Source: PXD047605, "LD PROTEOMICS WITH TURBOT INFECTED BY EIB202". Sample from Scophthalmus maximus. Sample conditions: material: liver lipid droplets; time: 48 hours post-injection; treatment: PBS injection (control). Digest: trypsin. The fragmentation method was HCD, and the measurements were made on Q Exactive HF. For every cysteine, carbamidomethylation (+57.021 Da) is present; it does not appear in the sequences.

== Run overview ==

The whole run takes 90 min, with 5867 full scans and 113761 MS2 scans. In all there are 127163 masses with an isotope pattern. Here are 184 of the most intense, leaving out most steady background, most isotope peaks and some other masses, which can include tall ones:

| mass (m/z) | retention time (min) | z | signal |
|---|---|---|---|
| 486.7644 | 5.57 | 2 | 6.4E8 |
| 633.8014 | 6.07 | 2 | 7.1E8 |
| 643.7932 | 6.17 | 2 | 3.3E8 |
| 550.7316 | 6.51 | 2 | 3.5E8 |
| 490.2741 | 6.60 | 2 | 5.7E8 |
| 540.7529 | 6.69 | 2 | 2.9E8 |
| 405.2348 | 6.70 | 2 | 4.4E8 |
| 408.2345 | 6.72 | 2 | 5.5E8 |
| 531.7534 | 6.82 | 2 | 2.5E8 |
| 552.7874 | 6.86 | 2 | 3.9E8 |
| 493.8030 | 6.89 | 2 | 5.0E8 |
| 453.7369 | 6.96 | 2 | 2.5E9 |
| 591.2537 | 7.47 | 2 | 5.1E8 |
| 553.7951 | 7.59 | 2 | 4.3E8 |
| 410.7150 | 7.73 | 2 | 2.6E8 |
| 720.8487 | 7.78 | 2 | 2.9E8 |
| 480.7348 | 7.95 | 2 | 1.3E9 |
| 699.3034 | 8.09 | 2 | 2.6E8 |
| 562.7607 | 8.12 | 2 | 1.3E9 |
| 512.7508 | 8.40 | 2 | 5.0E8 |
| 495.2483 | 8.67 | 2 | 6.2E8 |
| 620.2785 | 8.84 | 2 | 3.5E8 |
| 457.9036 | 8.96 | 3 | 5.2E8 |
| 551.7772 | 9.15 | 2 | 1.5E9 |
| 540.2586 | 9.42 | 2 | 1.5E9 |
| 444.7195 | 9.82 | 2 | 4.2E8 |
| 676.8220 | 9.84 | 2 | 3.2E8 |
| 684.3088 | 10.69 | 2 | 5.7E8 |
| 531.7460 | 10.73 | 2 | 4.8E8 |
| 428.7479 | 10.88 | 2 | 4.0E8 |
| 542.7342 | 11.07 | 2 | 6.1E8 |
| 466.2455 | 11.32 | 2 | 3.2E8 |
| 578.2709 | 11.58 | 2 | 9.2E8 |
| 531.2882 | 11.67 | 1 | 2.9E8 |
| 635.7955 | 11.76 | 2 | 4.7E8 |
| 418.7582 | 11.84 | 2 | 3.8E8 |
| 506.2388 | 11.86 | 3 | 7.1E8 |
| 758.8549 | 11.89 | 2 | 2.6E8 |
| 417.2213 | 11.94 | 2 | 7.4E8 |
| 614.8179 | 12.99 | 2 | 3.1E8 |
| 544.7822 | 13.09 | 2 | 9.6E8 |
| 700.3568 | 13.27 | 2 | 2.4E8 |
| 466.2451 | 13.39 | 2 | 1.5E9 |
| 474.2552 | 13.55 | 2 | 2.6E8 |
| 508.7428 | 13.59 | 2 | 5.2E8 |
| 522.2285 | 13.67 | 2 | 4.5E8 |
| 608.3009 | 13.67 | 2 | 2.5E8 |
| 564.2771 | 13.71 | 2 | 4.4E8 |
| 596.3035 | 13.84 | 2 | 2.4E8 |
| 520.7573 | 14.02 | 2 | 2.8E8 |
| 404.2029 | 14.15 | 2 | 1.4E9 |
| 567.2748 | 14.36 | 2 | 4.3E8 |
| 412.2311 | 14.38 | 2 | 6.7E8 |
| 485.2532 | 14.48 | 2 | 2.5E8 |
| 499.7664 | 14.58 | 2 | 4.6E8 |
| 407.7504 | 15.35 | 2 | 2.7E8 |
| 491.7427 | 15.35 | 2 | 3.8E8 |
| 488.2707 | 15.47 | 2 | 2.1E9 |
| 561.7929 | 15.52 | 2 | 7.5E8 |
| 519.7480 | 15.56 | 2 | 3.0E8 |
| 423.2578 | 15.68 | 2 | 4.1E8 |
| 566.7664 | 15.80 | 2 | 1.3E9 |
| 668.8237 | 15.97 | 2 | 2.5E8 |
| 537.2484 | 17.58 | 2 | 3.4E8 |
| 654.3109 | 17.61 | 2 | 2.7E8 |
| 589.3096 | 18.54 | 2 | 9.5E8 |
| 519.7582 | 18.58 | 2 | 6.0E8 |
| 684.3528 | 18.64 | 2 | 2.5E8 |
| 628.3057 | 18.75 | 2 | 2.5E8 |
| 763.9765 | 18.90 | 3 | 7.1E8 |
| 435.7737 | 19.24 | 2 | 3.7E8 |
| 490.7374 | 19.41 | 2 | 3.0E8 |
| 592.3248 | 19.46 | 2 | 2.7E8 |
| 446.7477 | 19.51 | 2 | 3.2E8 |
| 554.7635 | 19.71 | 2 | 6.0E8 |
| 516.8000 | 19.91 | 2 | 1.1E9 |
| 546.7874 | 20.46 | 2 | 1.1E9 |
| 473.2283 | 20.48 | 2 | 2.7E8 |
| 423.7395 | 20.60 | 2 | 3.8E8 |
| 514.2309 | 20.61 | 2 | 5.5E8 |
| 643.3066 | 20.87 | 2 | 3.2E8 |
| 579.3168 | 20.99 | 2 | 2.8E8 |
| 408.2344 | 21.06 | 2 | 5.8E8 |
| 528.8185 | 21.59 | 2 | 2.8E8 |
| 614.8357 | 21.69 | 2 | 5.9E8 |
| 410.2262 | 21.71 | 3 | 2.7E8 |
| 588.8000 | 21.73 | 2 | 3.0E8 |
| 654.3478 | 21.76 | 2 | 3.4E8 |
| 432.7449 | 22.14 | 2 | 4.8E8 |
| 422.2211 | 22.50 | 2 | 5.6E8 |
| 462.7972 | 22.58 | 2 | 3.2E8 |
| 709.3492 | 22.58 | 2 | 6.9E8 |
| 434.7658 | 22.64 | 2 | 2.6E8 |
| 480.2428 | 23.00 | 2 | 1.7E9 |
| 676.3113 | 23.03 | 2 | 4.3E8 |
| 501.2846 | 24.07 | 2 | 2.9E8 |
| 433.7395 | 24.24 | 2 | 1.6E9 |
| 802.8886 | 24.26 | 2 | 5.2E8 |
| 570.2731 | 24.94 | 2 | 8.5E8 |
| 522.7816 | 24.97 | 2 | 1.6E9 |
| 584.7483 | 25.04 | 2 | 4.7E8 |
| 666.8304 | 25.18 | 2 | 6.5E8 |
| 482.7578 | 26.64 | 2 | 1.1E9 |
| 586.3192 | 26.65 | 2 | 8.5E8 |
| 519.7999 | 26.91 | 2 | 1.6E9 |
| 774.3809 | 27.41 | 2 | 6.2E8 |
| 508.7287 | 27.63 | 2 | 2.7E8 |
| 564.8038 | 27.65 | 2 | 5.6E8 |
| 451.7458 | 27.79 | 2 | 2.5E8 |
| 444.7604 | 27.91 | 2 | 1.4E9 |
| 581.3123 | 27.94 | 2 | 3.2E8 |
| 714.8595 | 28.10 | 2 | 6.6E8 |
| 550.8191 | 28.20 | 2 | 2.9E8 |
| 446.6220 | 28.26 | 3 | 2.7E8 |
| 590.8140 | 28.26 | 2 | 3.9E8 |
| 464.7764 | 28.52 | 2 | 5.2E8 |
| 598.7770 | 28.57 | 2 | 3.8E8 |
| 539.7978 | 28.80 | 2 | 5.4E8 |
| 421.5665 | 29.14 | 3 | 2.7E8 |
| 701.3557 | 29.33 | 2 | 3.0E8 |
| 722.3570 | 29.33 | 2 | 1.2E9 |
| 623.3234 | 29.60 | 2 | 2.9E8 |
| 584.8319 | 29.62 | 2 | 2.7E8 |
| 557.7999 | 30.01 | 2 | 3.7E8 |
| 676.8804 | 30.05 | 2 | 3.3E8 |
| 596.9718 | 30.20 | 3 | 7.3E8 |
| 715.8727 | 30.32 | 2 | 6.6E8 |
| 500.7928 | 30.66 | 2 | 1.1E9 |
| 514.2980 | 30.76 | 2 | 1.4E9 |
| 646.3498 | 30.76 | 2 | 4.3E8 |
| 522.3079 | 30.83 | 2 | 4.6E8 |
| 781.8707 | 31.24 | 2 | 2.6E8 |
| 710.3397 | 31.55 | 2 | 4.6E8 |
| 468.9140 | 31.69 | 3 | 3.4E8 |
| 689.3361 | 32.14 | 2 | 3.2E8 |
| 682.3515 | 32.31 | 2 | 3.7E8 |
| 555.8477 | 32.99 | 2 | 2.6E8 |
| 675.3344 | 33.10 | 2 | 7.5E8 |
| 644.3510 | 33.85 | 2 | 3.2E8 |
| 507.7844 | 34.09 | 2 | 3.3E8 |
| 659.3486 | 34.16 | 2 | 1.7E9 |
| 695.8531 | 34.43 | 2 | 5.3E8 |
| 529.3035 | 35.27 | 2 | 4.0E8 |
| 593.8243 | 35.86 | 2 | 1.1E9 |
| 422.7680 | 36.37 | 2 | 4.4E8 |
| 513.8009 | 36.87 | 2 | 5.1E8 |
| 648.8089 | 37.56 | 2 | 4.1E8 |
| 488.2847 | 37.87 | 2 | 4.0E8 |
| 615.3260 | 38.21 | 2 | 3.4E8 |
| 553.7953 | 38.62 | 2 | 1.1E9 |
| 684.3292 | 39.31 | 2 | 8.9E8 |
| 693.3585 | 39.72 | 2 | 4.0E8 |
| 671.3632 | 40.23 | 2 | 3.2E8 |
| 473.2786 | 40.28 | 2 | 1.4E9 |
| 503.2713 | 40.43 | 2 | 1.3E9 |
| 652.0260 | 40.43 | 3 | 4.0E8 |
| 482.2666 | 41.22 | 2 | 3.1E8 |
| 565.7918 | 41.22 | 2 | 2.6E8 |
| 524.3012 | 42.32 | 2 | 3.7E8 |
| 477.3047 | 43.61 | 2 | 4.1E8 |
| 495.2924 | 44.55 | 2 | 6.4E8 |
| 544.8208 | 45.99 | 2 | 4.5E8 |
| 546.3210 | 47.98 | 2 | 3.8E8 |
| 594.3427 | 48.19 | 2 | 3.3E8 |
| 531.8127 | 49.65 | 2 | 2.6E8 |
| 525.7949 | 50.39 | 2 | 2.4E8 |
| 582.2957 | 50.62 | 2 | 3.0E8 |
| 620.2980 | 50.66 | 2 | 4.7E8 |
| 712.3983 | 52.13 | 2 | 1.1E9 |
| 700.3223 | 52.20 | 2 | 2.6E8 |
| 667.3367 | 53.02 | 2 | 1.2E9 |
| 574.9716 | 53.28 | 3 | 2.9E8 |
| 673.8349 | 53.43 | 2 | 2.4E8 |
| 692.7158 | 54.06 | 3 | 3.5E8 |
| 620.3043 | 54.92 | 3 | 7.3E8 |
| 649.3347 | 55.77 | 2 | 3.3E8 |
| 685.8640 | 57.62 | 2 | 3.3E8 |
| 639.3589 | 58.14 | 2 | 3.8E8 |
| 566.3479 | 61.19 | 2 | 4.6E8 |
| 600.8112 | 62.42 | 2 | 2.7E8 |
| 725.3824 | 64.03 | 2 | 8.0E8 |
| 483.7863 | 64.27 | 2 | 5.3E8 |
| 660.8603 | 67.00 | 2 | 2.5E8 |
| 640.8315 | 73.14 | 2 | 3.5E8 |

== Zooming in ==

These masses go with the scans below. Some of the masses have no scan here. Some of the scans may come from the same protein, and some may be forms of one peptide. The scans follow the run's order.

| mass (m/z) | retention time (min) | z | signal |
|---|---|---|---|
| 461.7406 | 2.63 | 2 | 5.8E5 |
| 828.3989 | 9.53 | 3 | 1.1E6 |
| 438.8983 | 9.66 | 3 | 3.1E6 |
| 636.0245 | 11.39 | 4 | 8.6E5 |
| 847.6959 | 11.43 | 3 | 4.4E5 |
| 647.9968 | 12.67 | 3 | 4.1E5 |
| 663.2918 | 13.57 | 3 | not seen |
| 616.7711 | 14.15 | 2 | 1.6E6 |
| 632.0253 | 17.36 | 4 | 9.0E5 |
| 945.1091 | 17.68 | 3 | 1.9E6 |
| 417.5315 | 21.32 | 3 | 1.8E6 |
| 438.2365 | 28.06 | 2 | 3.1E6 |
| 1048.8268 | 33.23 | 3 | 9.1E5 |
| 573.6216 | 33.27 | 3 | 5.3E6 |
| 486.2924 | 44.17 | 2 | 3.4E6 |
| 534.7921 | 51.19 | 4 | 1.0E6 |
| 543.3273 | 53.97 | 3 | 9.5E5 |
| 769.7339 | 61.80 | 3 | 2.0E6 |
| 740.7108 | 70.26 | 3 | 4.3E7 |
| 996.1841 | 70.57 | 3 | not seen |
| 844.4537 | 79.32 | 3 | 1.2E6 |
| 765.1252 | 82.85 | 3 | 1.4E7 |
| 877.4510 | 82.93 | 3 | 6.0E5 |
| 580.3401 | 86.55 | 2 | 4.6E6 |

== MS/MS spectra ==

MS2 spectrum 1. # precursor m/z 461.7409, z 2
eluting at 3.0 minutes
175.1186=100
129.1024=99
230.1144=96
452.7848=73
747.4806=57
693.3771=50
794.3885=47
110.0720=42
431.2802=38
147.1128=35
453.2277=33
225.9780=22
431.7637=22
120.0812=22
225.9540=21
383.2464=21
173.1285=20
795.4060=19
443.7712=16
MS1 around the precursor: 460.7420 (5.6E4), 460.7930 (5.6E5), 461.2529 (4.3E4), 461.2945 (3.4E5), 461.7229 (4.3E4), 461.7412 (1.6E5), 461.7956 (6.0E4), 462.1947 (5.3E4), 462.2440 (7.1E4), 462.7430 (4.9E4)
Peptide: no confident match

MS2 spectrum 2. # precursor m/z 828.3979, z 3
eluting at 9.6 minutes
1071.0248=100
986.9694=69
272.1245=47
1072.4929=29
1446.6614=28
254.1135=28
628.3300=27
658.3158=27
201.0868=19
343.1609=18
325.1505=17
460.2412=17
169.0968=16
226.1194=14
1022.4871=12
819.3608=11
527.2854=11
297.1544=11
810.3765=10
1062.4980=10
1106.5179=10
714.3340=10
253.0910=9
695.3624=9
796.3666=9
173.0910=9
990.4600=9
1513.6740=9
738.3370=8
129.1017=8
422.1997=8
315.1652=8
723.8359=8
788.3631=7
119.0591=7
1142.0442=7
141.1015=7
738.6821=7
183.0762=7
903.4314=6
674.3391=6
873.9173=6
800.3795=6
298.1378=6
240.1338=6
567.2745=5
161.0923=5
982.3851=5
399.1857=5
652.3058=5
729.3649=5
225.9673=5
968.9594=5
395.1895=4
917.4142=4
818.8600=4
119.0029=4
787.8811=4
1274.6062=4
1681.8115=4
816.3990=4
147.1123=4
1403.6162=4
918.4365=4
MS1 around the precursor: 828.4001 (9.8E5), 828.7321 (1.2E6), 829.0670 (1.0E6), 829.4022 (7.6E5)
Peptide: EAAAPAPEATKPTEESSSTPAPSEK
Confidence in the match: secure
Not ruled out: none found
From: MARCKS-like 1b (marcksl1b, A0A8D3BK68)
Fragment annotation: [(129.1017, "y1-18"), (141.1015, "int AP-28"), (147.1123, "y1"), (169.0968, "int AP"), (173.0910, "a2"), (183.0762, "b2-18"), (201.0868, "b2"), (240.1338, "int AAP"), (254.1135, "b3-18"), (272.1245, "b3"), (298.1378, "int APE"), (315.1652, "a4"), (325.1505, "b4-18"), (343.1609, "b4"), (395.1895, "int PAPE"), (399.1857, "int PEAT"), (422.1997, "b5-18"), (460.2412, "y4"), (527.2854, "int PEATK"), (567.2745, "int PAPEAT"), (628.3300, "y6"), (723.8359, "y14^2+"), (729.3649, "y7"), (787.8811, "y15^2+"), (816.3990, "y8"), (873.9173, "y17^2+"), (903.4314, "y9"), (986.9694, "y19^2+"), (990.4600, "y10"), (1022.4871, "y20^2+"), (1062.4980, "y21-17^2+"), (1071.0248, "y21^2+"), (1106.5179, "y22^2+"), (1142.0442, "y23^2+"), (1446.6614, "y14")]

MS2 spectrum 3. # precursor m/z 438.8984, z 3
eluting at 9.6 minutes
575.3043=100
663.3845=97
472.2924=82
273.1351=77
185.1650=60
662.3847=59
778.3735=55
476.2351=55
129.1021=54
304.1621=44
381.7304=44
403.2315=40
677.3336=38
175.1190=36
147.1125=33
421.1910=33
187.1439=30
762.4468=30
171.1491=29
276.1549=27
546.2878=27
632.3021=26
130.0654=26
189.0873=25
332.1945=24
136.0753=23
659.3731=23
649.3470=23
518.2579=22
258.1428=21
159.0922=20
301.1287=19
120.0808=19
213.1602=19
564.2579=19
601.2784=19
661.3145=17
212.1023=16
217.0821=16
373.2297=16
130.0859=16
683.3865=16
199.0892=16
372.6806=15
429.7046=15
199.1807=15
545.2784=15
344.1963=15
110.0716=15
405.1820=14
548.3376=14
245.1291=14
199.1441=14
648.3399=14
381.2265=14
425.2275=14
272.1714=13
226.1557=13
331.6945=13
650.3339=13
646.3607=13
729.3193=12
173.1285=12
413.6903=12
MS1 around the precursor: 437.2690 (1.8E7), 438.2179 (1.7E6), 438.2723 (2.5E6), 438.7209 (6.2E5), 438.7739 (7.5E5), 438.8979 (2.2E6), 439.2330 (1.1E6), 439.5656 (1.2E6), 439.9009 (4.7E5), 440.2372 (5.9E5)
Peptide: KPFVPNNDVER
Confidence in the match: secure
Not ruled out: none found
From: SURF1-like protein (LOC118285266, A0A8D3ACI5)
Fragment annotation: [(120.0808, "imm F"), (175.1190, "y1"), (226.1557, "b2"), (304.1621, "y2"), (403.2315, "y3"), (413.6903, "y7-17^2+"), (472.2924, "b4"), (518.2579, "y4"), (632.3021, "y5"), (683.3865, "b6"), (729.3193, "y6-17")]

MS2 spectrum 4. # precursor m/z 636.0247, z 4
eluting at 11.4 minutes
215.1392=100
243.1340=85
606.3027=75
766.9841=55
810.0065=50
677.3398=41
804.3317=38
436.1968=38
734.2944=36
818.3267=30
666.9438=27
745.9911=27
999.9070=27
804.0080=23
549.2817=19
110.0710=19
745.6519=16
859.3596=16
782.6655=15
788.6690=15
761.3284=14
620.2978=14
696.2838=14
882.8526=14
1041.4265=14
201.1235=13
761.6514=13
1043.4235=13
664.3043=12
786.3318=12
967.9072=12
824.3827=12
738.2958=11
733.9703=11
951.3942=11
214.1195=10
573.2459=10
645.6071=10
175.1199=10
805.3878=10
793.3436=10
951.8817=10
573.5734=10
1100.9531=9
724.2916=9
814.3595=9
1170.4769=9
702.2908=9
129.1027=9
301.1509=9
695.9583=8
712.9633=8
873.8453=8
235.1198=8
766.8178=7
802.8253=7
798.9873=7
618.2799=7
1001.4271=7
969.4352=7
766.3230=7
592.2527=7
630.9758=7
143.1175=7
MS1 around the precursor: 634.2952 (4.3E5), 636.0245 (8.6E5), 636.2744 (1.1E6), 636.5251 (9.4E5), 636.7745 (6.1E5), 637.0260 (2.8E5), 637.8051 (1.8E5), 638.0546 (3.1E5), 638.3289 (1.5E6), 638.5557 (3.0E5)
Peptide: IEVNSPHEPAHCEGCM(+15.99)AGICTR
Confidence in the match: secure
Not ruled out: none found
From: 3CxxC-type domain-containing protein (F2P81_005567, A0A6A4TA09)
Fragment annotation: [(110.0710, "imm H"), (175.1199, "y1"), (214.1195, "int VN"), (215.1392, "a2"), (235.1198, "int PH"), (243.1340, "b2"), (301.1509, "int VNS"), (436.1968, "y3"), (549.2817, "y4"), (573.2459, "b15^3+"), (606.3027, "y5"), (666.9438, "y17^3+"), (677.3398, "y6"), (695.9583, "y18^3+"), (702.2908, "y12-64^2+"), (733.9703, "y19^3+"), (734.2944, "y12^2+"), (766.9841, "y20^3+"), (786.3318, "y14-64^2+"), (810.0065, "y21^3+"), (818.3267, "y14^2+"), (824.3827, "y7"), (859.3596, "b15^2+"), (873.8453, "y15-18^2+"), (882.8526, "y15^2+"), (951.3942, "y16^2+"), (967.9072, "y17-64^2+"), (999.9070, "y17^2+"), (1041.4265, "y9"), (1043.4235, "y18^2+"), (1170.4769, "y10")]

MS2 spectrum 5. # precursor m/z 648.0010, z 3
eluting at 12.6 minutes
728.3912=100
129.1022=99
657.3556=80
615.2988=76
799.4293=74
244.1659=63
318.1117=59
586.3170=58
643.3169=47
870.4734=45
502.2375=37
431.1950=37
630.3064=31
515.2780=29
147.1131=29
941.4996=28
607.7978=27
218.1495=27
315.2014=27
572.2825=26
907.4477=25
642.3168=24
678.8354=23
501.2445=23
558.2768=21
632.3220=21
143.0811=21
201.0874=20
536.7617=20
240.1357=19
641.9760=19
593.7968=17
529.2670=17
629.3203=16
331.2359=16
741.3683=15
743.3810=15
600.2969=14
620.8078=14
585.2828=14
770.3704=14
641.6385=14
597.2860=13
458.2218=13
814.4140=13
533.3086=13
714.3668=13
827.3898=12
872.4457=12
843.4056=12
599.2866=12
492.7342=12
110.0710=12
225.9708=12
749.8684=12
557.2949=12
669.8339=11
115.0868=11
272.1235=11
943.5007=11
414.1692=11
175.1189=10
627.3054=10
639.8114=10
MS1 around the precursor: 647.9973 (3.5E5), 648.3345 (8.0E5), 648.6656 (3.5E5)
Peptide: KEEEVKEEAAAAAAAEAPK
Confidence in the match: probable
Not ruled out: none found
From: MARCKS-like 1b (marcksl1b, A0A8D3BK68)
Fragment annotation: [(115.0868, "int AA-28"), (129.1022, "y1-18"), (143.0811, "int AA"), (147.1131, "y1"), (201.0874, "int EA"), (240.1357, "b2-18"), (244.1659, "y2"), (272.1235, "int EAA"), (315.2014, "y3"), (458.2218, "int KEEA"), (492.7342, "b8-17^2+"), (501.2445, "b8^2+"), (515.2780, "y5"), (536.7617, "b9^2+"), (572.2825, "b10^2+"), (586.3170, "y6"), (597.2860, "b5-18"), (599.2866, "b11-17^2+"), (600.2969, "y13^2+"), (607.7978, "b11^2+"), (615.2988, "b5"), (642.3168, "precursor-17^3+"), (643.3169, "b12^2+"), (657.3556, "y7"), (669.8339, "b13-18^2+"), (678.8354, "b13^2+"), (714.3668, "b14^2+"), (728.3912, "y8"), (741.3683, "b15-17^2+"), (743.3810, "b6"), (749.8684, "b15^2+"), (799.4293, "y9"), (870.4734, "y10"), (872.4457, "b7"), (907.4477, "y18^2+"), (941.4996, "y11")]

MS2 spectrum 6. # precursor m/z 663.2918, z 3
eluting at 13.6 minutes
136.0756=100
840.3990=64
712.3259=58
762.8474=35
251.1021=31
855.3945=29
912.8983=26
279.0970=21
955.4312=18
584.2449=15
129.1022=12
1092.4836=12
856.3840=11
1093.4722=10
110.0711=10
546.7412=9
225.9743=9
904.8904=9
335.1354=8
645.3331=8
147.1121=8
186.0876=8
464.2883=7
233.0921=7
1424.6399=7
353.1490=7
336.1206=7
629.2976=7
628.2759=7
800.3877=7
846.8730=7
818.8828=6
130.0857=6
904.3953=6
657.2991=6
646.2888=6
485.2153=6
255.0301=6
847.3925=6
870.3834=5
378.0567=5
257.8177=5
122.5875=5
Peptide: YDGQTPAYHDPNYQYR
Confidence in the match: secure
Not ruled out: none found
From: Protein transport protein sec16 (sec16a, A0A8D3A8Q7)
Fragment annotation: [(110.0711, "imm H"), (136.0756, "imm Y"), (186.0876, "int GQ"), (251.1021, "a2"), (279.0970, "b2"), (336.1206, "b3"), (546.7412, "y8^2+"), (584.2449, "int PAYHD"), (628.2759, "y9^2+"), (629.2976, "y4"), (657.2991, "precursor-18^3+"), (712.3259, "y11^2+"), (762.8474, "y12^2+"), (840.3990, "y6"), (846.8730, "y14-17^2+"), (855.3945, "y14^2+"), (904.3953, "y15-17^2+"), (904.8904, "y15-17^2+ isotope"), (912.8983, "y15^2+"), (955.4312, "y7"), (1092.4836, "y8")]

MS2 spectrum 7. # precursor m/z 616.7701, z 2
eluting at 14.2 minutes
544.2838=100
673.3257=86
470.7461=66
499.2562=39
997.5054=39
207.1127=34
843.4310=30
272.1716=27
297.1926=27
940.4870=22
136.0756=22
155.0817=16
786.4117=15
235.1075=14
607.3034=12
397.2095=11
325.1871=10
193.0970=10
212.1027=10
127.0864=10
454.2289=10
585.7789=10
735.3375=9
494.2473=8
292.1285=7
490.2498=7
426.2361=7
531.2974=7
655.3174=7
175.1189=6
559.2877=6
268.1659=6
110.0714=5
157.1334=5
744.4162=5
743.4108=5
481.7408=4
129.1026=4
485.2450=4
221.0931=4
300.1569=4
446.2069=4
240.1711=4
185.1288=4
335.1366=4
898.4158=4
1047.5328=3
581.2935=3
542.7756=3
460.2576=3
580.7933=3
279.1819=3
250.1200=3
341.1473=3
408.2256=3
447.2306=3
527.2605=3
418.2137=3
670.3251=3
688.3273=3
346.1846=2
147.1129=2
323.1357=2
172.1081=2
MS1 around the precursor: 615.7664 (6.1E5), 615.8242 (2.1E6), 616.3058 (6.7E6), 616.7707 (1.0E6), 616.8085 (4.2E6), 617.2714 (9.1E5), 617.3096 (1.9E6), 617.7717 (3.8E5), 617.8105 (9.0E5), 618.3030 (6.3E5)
Peptide: GYNYGQYDPR
Confidence in the match: outside chance
Not ruled out: none found
From: Protein transport protein sec16 (sec16a, A0A8D3A8Q7), if the peptide is right
Fragment annotation: [(136.0756, "imm Y"), (175.1189, "y1"), (193.0970, "a2"), (221.0931, "b2"), (272.1716, "y2"), (335.1366, "b3"), (735.3375, "y6"), (898.4158, "y7")]
Probably co-isolated: AYGPGIEPTGNR (2+, m/z 616.30): b2 235.1075, b3 292.1285, y3 346.1846, b5 446.2069, y4 447.2306, y5 544.2838, b6 559.2877, y6 673.3257, b7 688.3273, y7 786.4117, y8 843.4310, y9 940.4870, y10 997.5054

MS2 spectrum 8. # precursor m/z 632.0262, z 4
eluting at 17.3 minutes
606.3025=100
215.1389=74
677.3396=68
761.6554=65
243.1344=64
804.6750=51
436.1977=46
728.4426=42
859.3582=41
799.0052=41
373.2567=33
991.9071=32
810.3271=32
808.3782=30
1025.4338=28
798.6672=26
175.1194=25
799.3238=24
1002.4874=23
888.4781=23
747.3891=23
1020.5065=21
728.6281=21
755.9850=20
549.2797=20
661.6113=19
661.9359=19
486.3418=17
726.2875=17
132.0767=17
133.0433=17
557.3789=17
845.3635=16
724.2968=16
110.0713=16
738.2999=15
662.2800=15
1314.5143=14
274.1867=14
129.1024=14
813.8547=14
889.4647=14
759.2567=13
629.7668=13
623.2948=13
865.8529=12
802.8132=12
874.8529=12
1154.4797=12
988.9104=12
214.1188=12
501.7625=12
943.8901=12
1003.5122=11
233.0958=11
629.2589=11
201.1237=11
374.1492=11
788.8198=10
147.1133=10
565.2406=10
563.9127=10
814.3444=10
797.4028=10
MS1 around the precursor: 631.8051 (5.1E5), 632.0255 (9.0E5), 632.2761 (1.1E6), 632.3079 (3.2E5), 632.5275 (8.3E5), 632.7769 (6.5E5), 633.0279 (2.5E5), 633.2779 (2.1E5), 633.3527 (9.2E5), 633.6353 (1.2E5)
Compared with scan 4, this peptide measures about 15.99 Da lighter. Recurring here: scan 4's b2, b15^2+, y1, y3, y4, y5 and y6. Shifted by that mass, divided by the ion's charge: that scan's y7 to 808.3782, y9 to 1025.4338, y10 to 1154.4797, y12^2+ to 726.2875, y14^2+ to 810.3271.
Peptide: IEVNSPHEPAHCEGCMAGICTR
Confidence in the match: secure
Not ruled out: none found
From: 3CxxC-type domain-containing protein (F2P81_005567, A0A6A4TA09)
Fragment annotation: [(110.0713, "imm H"), (133.0433, "imm C(cam)"), (175.1194, "y1"), (214.1188, "int VN"), (215.1389, "a2"), (243.1344, "b2"), (436.1977, "y3"), (549.2797, "y4"), (606.3025, "y5"), (629.2589, "y16^3+"), (661.6113, "y17^3+"), (677.3396, "y6"), (726.2875, "y12^2+"), (728.6281, "y19^3+"), (761.6554, "y20^3+"), (804.6750, "y21^3+"), (808.3782, "y7"), (810.3271, "y14^2+"), (859.3582, "b15^2+"), (865.8529, "y15-18^2+"), (874.8529, "y15^2+"), (988.9104, "b18^2+"), (991.9071, "y17^2+"), (1025.4338, "y9"), (1154.4797, "y10"), (1314.5143, "y11")]
Probably co-isolated: EMNCGNAIVVR (2+, m/z 631.80): y2 274.1867, y3 373.2567, y4 486.3418, y5 557.3789, y7 728.4426, y8 888.4781

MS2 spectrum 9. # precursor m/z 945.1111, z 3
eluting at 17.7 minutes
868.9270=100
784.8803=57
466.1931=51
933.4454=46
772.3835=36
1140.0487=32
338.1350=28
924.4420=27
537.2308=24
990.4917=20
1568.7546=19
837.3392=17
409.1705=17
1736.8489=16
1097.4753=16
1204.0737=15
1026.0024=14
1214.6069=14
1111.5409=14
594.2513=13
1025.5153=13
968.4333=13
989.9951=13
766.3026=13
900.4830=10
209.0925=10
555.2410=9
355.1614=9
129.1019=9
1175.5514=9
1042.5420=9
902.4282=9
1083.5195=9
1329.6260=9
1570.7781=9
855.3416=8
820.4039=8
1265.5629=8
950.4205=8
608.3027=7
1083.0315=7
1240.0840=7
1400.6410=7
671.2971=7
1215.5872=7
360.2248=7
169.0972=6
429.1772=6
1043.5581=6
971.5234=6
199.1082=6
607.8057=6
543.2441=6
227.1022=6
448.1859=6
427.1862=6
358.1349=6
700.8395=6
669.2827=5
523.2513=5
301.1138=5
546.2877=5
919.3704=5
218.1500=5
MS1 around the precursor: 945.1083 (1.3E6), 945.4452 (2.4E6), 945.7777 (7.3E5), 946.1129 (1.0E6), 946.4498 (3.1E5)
Peptide: EPEAGAGGDAIEPAPAADGDAAKPEGEAAAK
Confidence in the match: secure
Not ruled out: none found
From: MARCKS-like 1b (marcksl1b, A0A8D3BK68)
Fragment annotation: [(129.1019, "y1-18"), (169.0972, "int PA"), (199.1082, "a2"), (209.0925, "b2-18"), (218.1500, "y2"), (227.1022, "b2"), (301.1138, "int AGGD"), (338.1350, "b3-18"), (355.1614, "int PEAG"), (360.2248, "y4"), (409.1705, "b4-18"), (427.1862, "b4"), (466.1931, "b5-18"), (523.2513, "int PAPAAD"), (537.2308, "b6-18"), (546.2877, "y6"), (555.2410, "b6"), (594.2513, "b7-18"), (607.8057, "y13^2+"), (608.3027, "y13^2+ isotope"), (669.2827, "b8"), (700.8395, "y15^2+"), (766.3026, "b9-18"), (772.3835, "y8"), (784.8803, "y17^2+"), (820.4039, "y18^2+"), (837.3392, "b10-18"), (855.3416, "b10"), (868.9270, "y19^2+"), (900.4830, "y9"), (924.4420, "y20-18^2+"), (933.4454, "y20^2+"), (950.4205, "b11-18"), (968.4333, "b11"), (971.5234, "y10"), (989.9951, "y21^2+"), (990.4917, "y21^2+ isotope"), (1025.5153, "y22^2+"), (1042.5420, "y11"), (1083.0315, "y23^2+"), (1097.4753, "b12"), (1111.5409, "y24^2+"), (1140.0487, "y25^2+"), (1175.5514, "y26^2+"), (1204.0737, "y27^2+"), (1214.6069, "y13"), (1265.5629, "b14"), (1329.6260, "y14"), (1400.6410, "y15"), (1568.7546, "y17"), (1736.8489, "y19")]

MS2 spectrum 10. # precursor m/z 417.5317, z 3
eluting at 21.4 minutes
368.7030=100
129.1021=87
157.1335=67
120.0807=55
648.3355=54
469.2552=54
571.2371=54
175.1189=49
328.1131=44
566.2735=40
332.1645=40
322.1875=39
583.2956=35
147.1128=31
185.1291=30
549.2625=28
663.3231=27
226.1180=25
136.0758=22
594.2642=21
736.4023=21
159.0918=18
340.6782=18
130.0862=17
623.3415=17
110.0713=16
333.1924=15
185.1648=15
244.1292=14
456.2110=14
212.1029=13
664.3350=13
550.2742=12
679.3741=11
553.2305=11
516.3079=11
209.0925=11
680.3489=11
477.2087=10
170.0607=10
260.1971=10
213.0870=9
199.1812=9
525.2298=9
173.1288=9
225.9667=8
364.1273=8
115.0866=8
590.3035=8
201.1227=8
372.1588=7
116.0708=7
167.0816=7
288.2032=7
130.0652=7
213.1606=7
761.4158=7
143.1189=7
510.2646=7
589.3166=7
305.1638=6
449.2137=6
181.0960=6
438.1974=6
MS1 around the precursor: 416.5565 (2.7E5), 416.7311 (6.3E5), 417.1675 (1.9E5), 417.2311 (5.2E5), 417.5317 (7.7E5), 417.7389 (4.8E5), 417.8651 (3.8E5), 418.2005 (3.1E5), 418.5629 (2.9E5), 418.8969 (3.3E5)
Peptide: no confident match

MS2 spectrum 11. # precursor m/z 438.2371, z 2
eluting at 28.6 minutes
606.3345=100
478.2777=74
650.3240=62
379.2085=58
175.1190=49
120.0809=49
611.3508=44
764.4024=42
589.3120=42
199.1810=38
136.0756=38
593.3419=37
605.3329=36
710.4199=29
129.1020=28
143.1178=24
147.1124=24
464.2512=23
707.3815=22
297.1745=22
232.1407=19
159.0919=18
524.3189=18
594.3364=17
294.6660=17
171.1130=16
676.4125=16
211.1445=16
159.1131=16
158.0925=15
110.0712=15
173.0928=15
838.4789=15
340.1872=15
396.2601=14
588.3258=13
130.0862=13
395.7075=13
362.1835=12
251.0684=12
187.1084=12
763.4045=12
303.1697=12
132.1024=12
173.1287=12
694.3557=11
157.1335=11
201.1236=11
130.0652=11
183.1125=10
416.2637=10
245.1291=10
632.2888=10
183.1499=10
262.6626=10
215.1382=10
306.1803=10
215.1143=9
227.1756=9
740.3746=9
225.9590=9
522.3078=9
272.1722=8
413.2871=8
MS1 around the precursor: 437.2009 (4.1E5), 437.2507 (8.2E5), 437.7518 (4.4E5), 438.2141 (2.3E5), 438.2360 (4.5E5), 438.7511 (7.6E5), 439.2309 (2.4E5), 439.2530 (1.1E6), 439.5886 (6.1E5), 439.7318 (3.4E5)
Peptide: no reliable match

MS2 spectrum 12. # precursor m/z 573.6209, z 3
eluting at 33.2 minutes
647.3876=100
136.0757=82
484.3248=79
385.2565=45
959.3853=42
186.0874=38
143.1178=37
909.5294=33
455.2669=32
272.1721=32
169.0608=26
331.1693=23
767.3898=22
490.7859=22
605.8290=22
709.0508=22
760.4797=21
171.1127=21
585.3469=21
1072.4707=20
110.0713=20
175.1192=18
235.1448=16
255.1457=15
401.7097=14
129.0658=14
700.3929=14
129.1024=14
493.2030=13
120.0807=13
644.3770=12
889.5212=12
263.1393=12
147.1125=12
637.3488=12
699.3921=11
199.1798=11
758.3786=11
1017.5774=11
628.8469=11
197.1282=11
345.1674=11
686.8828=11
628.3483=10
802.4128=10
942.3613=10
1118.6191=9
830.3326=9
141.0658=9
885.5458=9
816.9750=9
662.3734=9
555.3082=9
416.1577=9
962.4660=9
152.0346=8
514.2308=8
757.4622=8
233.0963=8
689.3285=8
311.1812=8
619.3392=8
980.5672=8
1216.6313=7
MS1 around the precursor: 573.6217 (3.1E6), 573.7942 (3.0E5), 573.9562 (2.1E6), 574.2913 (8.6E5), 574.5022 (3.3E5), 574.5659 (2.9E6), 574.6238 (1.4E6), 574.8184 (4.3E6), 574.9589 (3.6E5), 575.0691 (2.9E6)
Peptide: GQYDHTQELYVLPR
Confidence in the match: secure
Not ruled out: none found
From: SURF1-like protein (LOC118285266, A0A8D3ACI5)
Fragment annotation: [(110.0713, "imm H"), (136.0757, "imm Y"), (169.0608, "b2-17"), (175.1192, "y1"), (186.0874, "b2"), (235.1448, "int YV-28"), (255.1457, "y2-17"), (263.1393, "int YV"), (272.1721, "y2"), (385.2565, "y3"), (416.1577, "int YDH"), (484.3248, "y4"), (619.3392, "y10-18^2+"), (628.3483, "y10^2+"), (628.8469, "y10^2+ isotope"), (647.3876, "y5"), (758.3786, "y12-18^2+"), (760.4797, "y6"), (767.3898, "y12^2+"), (889.5212, "y7"), (942.3613, "b8-17"), (959.3853, "b8"), (1017.5774, "y8"), (1072.4707, "b9"), (1118.6191, "y9")]

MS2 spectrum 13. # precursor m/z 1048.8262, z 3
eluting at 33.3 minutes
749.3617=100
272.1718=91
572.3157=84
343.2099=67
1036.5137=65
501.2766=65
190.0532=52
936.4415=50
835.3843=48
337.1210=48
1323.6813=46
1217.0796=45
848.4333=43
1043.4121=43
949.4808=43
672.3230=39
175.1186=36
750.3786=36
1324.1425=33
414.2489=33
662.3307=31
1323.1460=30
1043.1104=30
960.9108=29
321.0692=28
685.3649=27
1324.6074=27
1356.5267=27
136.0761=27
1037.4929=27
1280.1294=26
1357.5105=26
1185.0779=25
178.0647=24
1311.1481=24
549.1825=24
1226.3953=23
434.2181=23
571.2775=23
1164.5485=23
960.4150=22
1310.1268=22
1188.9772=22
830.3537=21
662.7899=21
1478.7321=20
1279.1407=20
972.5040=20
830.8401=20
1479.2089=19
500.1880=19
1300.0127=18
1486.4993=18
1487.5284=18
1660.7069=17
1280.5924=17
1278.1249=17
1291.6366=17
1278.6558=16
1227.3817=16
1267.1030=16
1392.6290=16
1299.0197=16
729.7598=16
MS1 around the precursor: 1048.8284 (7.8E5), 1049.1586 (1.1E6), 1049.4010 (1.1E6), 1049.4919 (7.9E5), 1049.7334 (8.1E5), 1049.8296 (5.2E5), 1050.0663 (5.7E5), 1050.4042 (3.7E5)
Peptide: not identified

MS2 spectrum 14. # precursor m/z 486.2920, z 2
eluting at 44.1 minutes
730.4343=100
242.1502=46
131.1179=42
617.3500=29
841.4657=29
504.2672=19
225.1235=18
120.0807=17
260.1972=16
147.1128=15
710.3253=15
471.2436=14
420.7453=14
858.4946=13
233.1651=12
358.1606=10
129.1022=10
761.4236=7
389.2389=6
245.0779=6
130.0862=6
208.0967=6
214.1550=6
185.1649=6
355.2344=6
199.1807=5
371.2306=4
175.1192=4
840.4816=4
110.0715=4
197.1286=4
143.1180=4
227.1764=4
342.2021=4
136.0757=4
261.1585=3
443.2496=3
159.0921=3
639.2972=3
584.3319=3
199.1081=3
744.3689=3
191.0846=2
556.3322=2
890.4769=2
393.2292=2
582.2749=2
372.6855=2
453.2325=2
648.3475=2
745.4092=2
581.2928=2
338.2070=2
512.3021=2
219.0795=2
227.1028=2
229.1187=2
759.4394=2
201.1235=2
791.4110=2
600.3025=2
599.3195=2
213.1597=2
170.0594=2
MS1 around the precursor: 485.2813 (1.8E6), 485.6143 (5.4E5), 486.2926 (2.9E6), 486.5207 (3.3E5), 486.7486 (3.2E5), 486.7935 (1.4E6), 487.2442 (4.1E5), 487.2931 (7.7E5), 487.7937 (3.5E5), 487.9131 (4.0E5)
Peptide: LQLIDELK
Confidence in the match: secure
Not ruled out: none found
From: SURF1-like protein (LOC118285266, A0A8D3ACI5)
Fragment annotation: [(129.1022, "y1-18"), (130.0862, "y1-17"), (147.1128, "y1"), (199.1807, "int LI-28"), (201.1235, "int ID-28"), (214.1550, "a2"), (225.1235, "b2-17"), (227.1764, "int LI"), (229.1187, "int ID"), (242.1502, "b2"), (245.0779, "int DE"), (260.1972, "y2"), (338.2070, "b3-17"), (342.2021, "int LID"), (355.2344, "b3"), (358.1606, "int IDE"), (371.2306, "y3-18"), (389.2389, "y3"), (420.7453, "y7-18^2+"), (471.2436, "int LIDE"), (504.2672, "y4"), (617.3500, "y5"), (730.4343, "y6"), (840.4816, "y7-18"), (841.4657, "y7-17"), (858.4946, "y7")]

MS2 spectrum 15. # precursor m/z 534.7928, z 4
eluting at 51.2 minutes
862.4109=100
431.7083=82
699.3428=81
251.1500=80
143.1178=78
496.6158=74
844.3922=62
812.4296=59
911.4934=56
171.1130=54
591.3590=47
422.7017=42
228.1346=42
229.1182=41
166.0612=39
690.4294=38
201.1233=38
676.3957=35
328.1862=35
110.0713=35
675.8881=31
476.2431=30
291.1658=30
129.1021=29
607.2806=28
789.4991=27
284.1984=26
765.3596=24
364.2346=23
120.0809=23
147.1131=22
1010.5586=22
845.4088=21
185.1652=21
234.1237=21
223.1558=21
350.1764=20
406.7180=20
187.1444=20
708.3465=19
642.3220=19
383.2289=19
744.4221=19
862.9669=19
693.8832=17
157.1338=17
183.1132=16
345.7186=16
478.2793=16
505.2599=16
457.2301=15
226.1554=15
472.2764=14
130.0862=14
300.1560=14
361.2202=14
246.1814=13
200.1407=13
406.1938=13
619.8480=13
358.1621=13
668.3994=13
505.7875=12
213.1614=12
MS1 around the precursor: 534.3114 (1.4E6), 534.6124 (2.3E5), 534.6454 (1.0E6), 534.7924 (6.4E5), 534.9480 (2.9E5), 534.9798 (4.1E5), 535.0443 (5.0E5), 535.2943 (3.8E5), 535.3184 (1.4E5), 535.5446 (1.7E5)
Peptide: unassigned

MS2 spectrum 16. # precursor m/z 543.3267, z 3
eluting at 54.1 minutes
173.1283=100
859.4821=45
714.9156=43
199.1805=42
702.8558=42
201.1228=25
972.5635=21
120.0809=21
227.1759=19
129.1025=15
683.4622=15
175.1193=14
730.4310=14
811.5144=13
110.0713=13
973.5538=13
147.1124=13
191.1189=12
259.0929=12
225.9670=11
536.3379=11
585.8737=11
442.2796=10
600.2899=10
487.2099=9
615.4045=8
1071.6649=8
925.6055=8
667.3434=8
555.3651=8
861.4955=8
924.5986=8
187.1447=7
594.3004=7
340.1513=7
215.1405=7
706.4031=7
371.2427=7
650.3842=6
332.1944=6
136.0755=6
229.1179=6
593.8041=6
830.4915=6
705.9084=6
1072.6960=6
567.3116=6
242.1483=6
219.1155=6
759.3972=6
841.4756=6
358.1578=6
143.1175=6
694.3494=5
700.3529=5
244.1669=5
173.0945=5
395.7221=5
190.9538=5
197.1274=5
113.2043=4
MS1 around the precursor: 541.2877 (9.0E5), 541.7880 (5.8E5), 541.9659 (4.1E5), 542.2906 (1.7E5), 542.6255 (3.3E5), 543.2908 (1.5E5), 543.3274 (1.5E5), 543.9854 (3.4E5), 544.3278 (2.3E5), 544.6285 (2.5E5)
Peptide: none found

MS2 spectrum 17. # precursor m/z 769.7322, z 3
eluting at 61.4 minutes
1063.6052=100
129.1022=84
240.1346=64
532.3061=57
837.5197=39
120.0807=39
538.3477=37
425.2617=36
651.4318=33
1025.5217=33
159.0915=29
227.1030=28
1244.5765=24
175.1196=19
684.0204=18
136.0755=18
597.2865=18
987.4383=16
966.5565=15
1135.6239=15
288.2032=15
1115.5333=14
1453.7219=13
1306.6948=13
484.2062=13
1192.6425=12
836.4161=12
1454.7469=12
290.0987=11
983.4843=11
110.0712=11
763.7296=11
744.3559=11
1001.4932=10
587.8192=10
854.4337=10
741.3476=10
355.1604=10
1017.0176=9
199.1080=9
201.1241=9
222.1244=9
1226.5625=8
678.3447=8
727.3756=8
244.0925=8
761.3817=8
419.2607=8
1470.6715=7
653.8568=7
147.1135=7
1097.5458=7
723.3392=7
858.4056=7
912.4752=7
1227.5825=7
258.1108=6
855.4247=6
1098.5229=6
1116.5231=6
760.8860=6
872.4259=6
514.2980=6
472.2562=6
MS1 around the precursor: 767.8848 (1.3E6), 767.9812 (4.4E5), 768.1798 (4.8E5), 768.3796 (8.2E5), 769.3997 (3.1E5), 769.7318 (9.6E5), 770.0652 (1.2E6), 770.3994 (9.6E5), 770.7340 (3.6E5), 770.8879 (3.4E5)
Peptide: EKPEQELFNEPEWLIHLR
Confidence in the match: secure
Not ruled out: none found
From: Protein transport protein sec16 (sec16a, A0A8D3A8Q7)
Fragment annotation: [(110.0712, "imm H"), (120.0807, "imm F"), (159.0915, "imm W"), (175.1196, "y1"), (199.1080, "int PE-28"), (227.1030, "int PE"), (240.1346, "b2-18"), (244.0925, "int NE"), (258.1108, "int EQ"), (288.2032, "y2"), (355.1604, "int PEQ"), (419.2607, "y6^2+"), (425.2617, "y3"), (484.2062, "int PEQE"), (532.3061, "y8^2+"), (538.3477, "y4"), (587.8192, "y9-18^2+"), (597.2865, "int PEQEL"), (651.4318, "y5"), (653.8568, "y10^2+"), (684.0204, "y16^3+"), (723.3392, "b6-18"), (727.3756, "y11^2+"), (741.3476, "b6"), (744.3559, "int PEQELF"), (763.7296, "precursor-18^3+"), (836.4161, "b7-18"), (837.5197, "y6"), (854.4337, "b7"), (912.4752, "y14^2+"), (966.5565, "y7"), (983.4843, "b8-18"), (1001.4932, "b8"), (1017.0176, "y16-17^2+"), (1025.5217, "y16^2+"), (1063.6052, "y8"), (1097.5458, "b9-18"), (1098.5229, "b9-17"), (1115.5333, "b9"), (1192.6425, "y9"), (1226.5625, "b10-18"), (1244.5765, "b10"), (1306.6948, "y10"), (1470.6715, "b12")]

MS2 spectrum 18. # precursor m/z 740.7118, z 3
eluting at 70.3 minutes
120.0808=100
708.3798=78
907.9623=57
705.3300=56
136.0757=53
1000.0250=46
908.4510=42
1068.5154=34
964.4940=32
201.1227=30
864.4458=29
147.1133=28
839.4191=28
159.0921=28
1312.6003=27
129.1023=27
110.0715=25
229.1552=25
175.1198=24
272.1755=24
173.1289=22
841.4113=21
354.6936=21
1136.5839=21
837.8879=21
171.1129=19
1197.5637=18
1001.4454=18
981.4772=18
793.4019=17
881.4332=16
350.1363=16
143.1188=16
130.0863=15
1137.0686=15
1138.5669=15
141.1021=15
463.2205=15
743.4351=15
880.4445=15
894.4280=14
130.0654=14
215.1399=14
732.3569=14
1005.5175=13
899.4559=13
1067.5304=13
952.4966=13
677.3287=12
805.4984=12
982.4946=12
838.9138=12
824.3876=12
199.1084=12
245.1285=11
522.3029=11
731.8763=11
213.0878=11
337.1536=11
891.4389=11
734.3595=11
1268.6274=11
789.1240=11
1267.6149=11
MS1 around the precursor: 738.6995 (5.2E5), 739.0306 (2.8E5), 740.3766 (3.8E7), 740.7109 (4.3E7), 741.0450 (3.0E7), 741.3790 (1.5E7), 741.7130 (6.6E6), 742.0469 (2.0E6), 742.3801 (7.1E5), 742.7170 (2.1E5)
Peptide: unknown
Several fragments fit a peptide of similar m/z: TPFLLSGTTYADLMPHDLAR (3+, m/z 740.38): y1 175.1198, b2 199.1084, y6 708.3798, y7 839.4191, y8 952.4966, y9 1067.5304, y10 1138.5669, b12 1267.6149

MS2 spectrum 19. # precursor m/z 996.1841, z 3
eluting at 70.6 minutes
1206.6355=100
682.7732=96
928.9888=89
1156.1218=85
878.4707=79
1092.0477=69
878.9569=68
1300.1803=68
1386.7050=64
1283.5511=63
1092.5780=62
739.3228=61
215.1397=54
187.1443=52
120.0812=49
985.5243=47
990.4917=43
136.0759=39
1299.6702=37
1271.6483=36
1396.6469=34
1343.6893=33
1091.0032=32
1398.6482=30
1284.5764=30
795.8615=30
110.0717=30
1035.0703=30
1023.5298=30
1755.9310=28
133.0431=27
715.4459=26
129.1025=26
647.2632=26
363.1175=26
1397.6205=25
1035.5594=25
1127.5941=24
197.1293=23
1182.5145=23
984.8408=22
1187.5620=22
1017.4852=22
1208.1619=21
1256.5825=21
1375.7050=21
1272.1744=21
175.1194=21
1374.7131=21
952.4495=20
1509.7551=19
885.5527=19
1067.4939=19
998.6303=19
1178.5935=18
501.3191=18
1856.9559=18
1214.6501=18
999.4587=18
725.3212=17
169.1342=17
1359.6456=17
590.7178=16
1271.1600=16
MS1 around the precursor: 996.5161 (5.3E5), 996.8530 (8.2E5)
Peptide: LTSSGETGANVITPFHCTDLGITILVNR
Confidence in the match: secure
Not ruled out: none found
From: SURF1-like protein (LOC118285266, A0A8D3ACI5)
Fragment annotation: [(110.0717, "imm H"), (120.0812, "imm F"), (133.0431, "imm C(cam)"), (175.1194, "y1"), (187.1443, "a2"), (197.1293, "b2-18"), (215.1397, "b2"), (501.3191, "y4"), (715.4459, "y6"), (878.4707, "y15^2+"), (885.5527, "y8"), (928.9888, "y16^2+"), (985.5243, "y17^2+"), (990.4917, "precursor-17^3+"), (998.6303, "y9"), (999.4587, "b11-18"), (1017.4852, "b11"), (1035.0703, "y18^2+"), (1127.5941, "y20^2+"), (1156.1218, "y21^2+"), (1206.6355, "y22^2+"), (1271.1600, "y23^2+"), (1299.6702, "y24^2+"), (1300.1803, "b25^2+"), (1386.7050, "y26^2+"), (1755.9310, "y15"), (1856.9559, "y16")]

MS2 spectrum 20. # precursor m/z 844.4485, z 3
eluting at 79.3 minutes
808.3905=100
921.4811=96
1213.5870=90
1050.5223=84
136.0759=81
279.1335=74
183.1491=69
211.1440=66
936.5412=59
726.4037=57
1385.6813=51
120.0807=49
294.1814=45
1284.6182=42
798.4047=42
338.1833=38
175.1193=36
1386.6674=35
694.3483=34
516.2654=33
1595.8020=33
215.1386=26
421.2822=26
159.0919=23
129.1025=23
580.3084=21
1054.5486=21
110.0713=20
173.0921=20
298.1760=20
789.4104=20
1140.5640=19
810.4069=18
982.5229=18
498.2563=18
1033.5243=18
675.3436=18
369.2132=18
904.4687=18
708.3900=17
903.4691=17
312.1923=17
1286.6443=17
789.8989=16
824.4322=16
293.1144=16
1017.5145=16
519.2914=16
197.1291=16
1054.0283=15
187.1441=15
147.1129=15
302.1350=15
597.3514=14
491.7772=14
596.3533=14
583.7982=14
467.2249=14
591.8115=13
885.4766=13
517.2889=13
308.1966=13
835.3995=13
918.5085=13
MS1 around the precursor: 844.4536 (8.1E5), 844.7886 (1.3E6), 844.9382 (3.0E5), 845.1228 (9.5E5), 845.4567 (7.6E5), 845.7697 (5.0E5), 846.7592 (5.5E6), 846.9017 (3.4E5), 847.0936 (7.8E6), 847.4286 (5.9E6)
Peptide: LTTAEPIPLPLTAYELNNLEYR
Confidence in the match: secure
Not ruled out: none found
From: SURF1-like protein (LOC118285266, A0A8D3ACI5)
Fragment annotation: [(136.0759, "imm Y"), (173.0921, "int TA"), (175.1193, "y1"), (183.1491, "int PI-28"), (187.1441, "a2"), (197.1291, "b2-18"), (211.1440, "int PI"), (215.1386, "b2"), (293.1144, "int YE"), (294.1814, "int PLT-18"), (298.1760, "b3-18"), (302.1350, "int TAE"), (308.1966, "int PIP"), (312.1923, "int PLT"), (338.1833, "y2"), (369.2132, "b4-18"), (421.2822, "int PIPL"), (467.2249, "y3"), (498.2563, "b5-18"), (516.2654, "b5"), (580.3084, "y4"), (694.3483, "y5"), (708.3900, "b7-18"), (726.4037, "b7"), (789.4104, "y13-18^2+"), (789.8989, "y13-17^2+"), (798.4047, "y13^2+"), (808.3905, "y6"), (903.4691, "y15^2+"), (921.4811, "y7"), (936.5412, "b9"), (1050.5223, "y8"), (1213.5870, "y9"), (1284.6182, "y10"), (1385.6813, "y11"), (1595.8020, "y13")]

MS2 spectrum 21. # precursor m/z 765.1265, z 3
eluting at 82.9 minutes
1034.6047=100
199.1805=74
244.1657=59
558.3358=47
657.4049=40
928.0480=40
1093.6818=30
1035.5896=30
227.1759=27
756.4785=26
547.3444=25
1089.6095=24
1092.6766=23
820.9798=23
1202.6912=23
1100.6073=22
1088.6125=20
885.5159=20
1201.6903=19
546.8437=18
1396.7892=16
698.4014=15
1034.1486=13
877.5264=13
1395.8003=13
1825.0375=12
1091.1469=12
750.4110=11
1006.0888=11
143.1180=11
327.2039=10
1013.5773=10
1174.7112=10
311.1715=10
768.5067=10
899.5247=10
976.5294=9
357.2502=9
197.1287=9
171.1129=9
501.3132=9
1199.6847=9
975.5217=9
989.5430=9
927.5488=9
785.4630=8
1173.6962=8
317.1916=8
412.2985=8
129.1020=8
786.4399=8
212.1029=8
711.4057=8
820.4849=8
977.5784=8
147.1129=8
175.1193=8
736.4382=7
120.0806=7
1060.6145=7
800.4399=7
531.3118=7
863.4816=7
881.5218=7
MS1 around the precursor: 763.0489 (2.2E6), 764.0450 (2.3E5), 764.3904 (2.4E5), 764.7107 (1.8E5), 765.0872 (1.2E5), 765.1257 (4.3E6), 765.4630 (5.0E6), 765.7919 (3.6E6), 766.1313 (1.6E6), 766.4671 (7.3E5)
Peptide: unassigned
Several fragments fit a peptide of similar m/z: AVSALSSLGLPVVSQEVVGALAAR (3+, m/z 765.44): b2 171.1129, y1 175.1193, y3 317.1916, y5 501.3132, y6 558.3358, y7 657.4049, b9 786.4399, y9 885.5159, b10 899.5247, y10 1013.5773, y11 1100.6073, y14 1395.8003

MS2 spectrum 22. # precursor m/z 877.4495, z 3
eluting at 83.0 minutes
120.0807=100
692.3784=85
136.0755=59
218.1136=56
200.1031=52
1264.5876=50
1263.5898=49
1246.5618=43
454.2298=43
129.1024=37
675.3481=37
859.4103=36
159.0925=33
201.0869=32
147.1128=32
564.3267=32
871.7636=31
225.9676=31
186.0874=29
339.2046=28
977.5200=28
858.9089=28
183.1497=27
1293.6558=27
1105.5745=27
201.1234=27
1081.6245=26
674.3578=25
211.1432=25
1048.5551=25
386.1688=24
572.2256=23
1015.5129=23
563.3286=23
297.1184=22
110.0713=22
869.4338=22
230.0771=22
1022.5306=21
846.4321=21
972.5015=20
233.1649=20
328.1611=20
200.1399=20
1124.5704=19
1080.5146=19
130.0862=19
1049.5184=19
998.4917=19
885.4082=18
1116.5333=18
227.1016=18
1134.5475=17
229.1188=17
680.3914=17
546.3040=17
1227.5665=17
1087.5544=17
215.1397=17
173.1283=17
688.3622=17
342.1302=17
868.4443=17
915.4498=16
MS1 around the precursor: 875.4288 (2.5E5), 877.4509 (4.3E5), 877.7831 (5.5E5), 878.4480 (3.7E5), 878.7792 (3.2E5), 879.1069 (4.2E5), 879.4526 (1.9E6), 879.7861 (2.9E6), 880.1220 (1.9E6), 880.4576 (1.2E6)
Peptide: QHALLEPEDTEPLQDLITALGQQA
Confidence in the match: probable
Not ruled out: none found
From: Serine/threonine-protein phosphatase 6 regulatory subunit 2 (F2P81_007069, A0A6A4TE94)
Fragment annotation: [(110.0713, "imm H"), (200.1031, "y2-18"), (201.0869, "y2-17"), (218.1136, "y2"), (328.1611, "y3-18"), (339.2046, "int PLQ"), (342.1302, "int PED"), (386.1688, "y4-17"), (454.2298, "int PLQD"), (546.3040, "b5-17"), (563.3286, "b5"), (674.3578, "b6-18"), (675.3481, "b6-17"), (688.3622, "y7"), (692.3784, "b6"), (858.9089, "b15^2+"), (859.4103, "b15^2+ isotope"), (871.7636, "precursor-17^3+"), (915.4498, "b16^2+"), (1022.5306, "b18^2+"), (1049.5184, "b19-17^2+"), (1105.5745, "b20-18^2+"), (1116.5333, "b10-18"), (1134.5475, "b10"), (1246.5618, "b11-17"), (1263.5898, "b11"), (1264.5876, "b11 isotope")]

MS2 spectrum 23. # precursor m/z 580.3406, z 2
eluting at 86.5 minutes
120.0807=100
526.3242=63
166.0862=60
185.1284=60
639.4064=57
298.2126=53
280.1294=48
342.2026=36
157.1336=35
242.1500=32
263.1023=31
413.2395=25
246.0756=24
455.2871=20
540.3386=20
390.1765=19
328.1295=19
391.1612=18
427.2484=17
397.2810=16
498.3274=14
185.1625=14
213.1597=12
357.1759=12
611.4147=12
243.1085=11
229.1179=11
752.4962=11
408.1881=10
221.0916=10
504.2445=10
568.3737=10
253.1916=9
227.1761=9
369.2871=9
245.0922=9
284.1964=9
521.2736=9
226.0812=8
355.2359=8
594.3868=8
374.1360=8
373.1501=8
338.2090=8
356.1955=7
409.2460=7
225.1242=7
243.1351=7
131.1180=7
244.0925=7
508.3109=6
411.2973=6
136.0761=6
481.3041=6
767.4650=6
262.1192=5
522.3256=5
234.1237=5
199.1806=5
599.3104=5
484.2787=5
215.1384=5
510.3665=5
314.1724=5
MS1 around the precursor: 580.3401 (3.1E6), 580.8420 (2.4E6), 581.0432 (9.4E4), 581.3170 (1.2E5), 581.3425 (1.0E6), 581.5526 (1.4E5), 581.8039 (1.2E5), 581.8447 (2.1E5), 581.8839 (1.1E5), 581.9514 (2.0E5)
Peptide: unidentified

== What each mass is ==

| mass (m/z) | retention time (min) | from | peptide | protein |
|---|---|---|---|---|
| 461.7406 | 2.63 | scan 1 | unassigned | - |
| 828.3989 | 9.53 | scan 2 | EAAAPAPEATKPTEESSSTPAPSEK | marcksl1b |
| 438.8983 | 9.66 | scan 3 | KPFVPNNDVER | SURF1-like protein (A0A8D3ACI5) |
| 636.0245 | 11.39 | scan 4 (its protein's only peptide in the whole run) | IEVNSPHEPAHCEGCM(+15.99)AGICTR | 3CxxC-type domain-containing protein (A0A6A4TA09) (rests on one peptide) |
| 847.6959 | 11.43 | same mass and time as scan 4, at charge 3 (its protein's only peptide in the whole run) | IEVNSPHEPAHCEGCM(+15.99)AGICTR | 3CxxC-type domain-containing protein (A0A6A4TA09) (rests on one peptide) |
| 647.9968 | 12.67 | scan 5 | KEEEVKEEAAAAAAAEAPK | marcksl1b |
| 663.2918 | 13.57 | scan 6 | YDGQTPAYHDPNYQYR | sec16a |
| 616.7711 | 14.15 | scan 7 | GYNYGQYDPR (only a guess) | sec16a, if the peptide is right |
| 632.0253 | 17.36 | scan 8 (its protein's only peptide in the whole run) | IEVNSPHEPAHCEGCMAGICTR | 3CxxC-type domain-containing protein (A0A6A4TA09) (rests on one peptide) |
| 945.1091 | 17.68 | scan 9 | EPEAGAGGDAIEPAPAADGDAAKPEGEAAAK | marcksl1b |
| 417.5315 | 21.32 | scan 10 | unassigned | - |
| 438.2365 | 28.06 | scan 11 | unassigned | - |
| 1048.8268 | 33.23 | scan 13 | unassigned | - |
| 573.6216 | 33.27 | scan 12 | GQYDHTQELYVLPR | SURF1-like protein (A0A8D3ACI5) |
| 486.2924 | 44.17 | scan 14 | LQLIDELK | SURF1-like protein (A0A8D3ACI5) |
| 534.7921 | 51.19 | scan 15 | unassigned | - |
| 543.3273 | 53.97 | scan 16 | unassigned | - |
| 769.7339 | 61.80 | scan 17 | EKPEQELFNEPEWLIHLR | sec16a |
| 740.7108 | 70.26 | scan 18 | unassigned | - |
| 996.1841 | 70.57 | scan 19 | LTSSGETGANVITPFHCTDLGITILVNR | SURF1-like protein (A0A8D3ACI5) |
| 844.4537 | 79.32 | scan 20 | LTTAEPIPLPLTAYELNNLEYR | SURF1-like protein (A0A8D3ACI5) |
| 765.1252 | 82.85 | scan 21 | unassigned | - |
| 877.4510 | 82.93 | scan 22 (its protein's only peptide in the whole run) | QHALLEPEDTEPLQDLITALGQQA | Serine/threonine-protein phosphatase 6 regulatory subunit 2 (A0A6A4TE94) (rests on one peptide) |
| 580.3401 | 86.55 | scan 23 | unassigned | - |

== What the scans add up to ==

- Scans 2, 5 and 9: 3 peptides of MARCKS-like 1b (marcksl1b, A0A8D3BK68). These scans cover residues 68-98, 159-177 and 194-218 of its 220 residues.
- Scans 3, 12, 14, 19 and 20: 5 peptides of SURF1-like protein (LOC118285266, A0A8D3ACI5). These scans cover residues 114-121, 123-144, 150-163, 178-205 and 240-250 of its 325 residues.
- Scans 6 and 17: 2 peptides of Protein transport protein sec16 (sec16a, A0A8D3A8Q7). These scans cover residues 1127-1142 and 1788-1805 of its 2366 residues. Scan 7 may belong here too.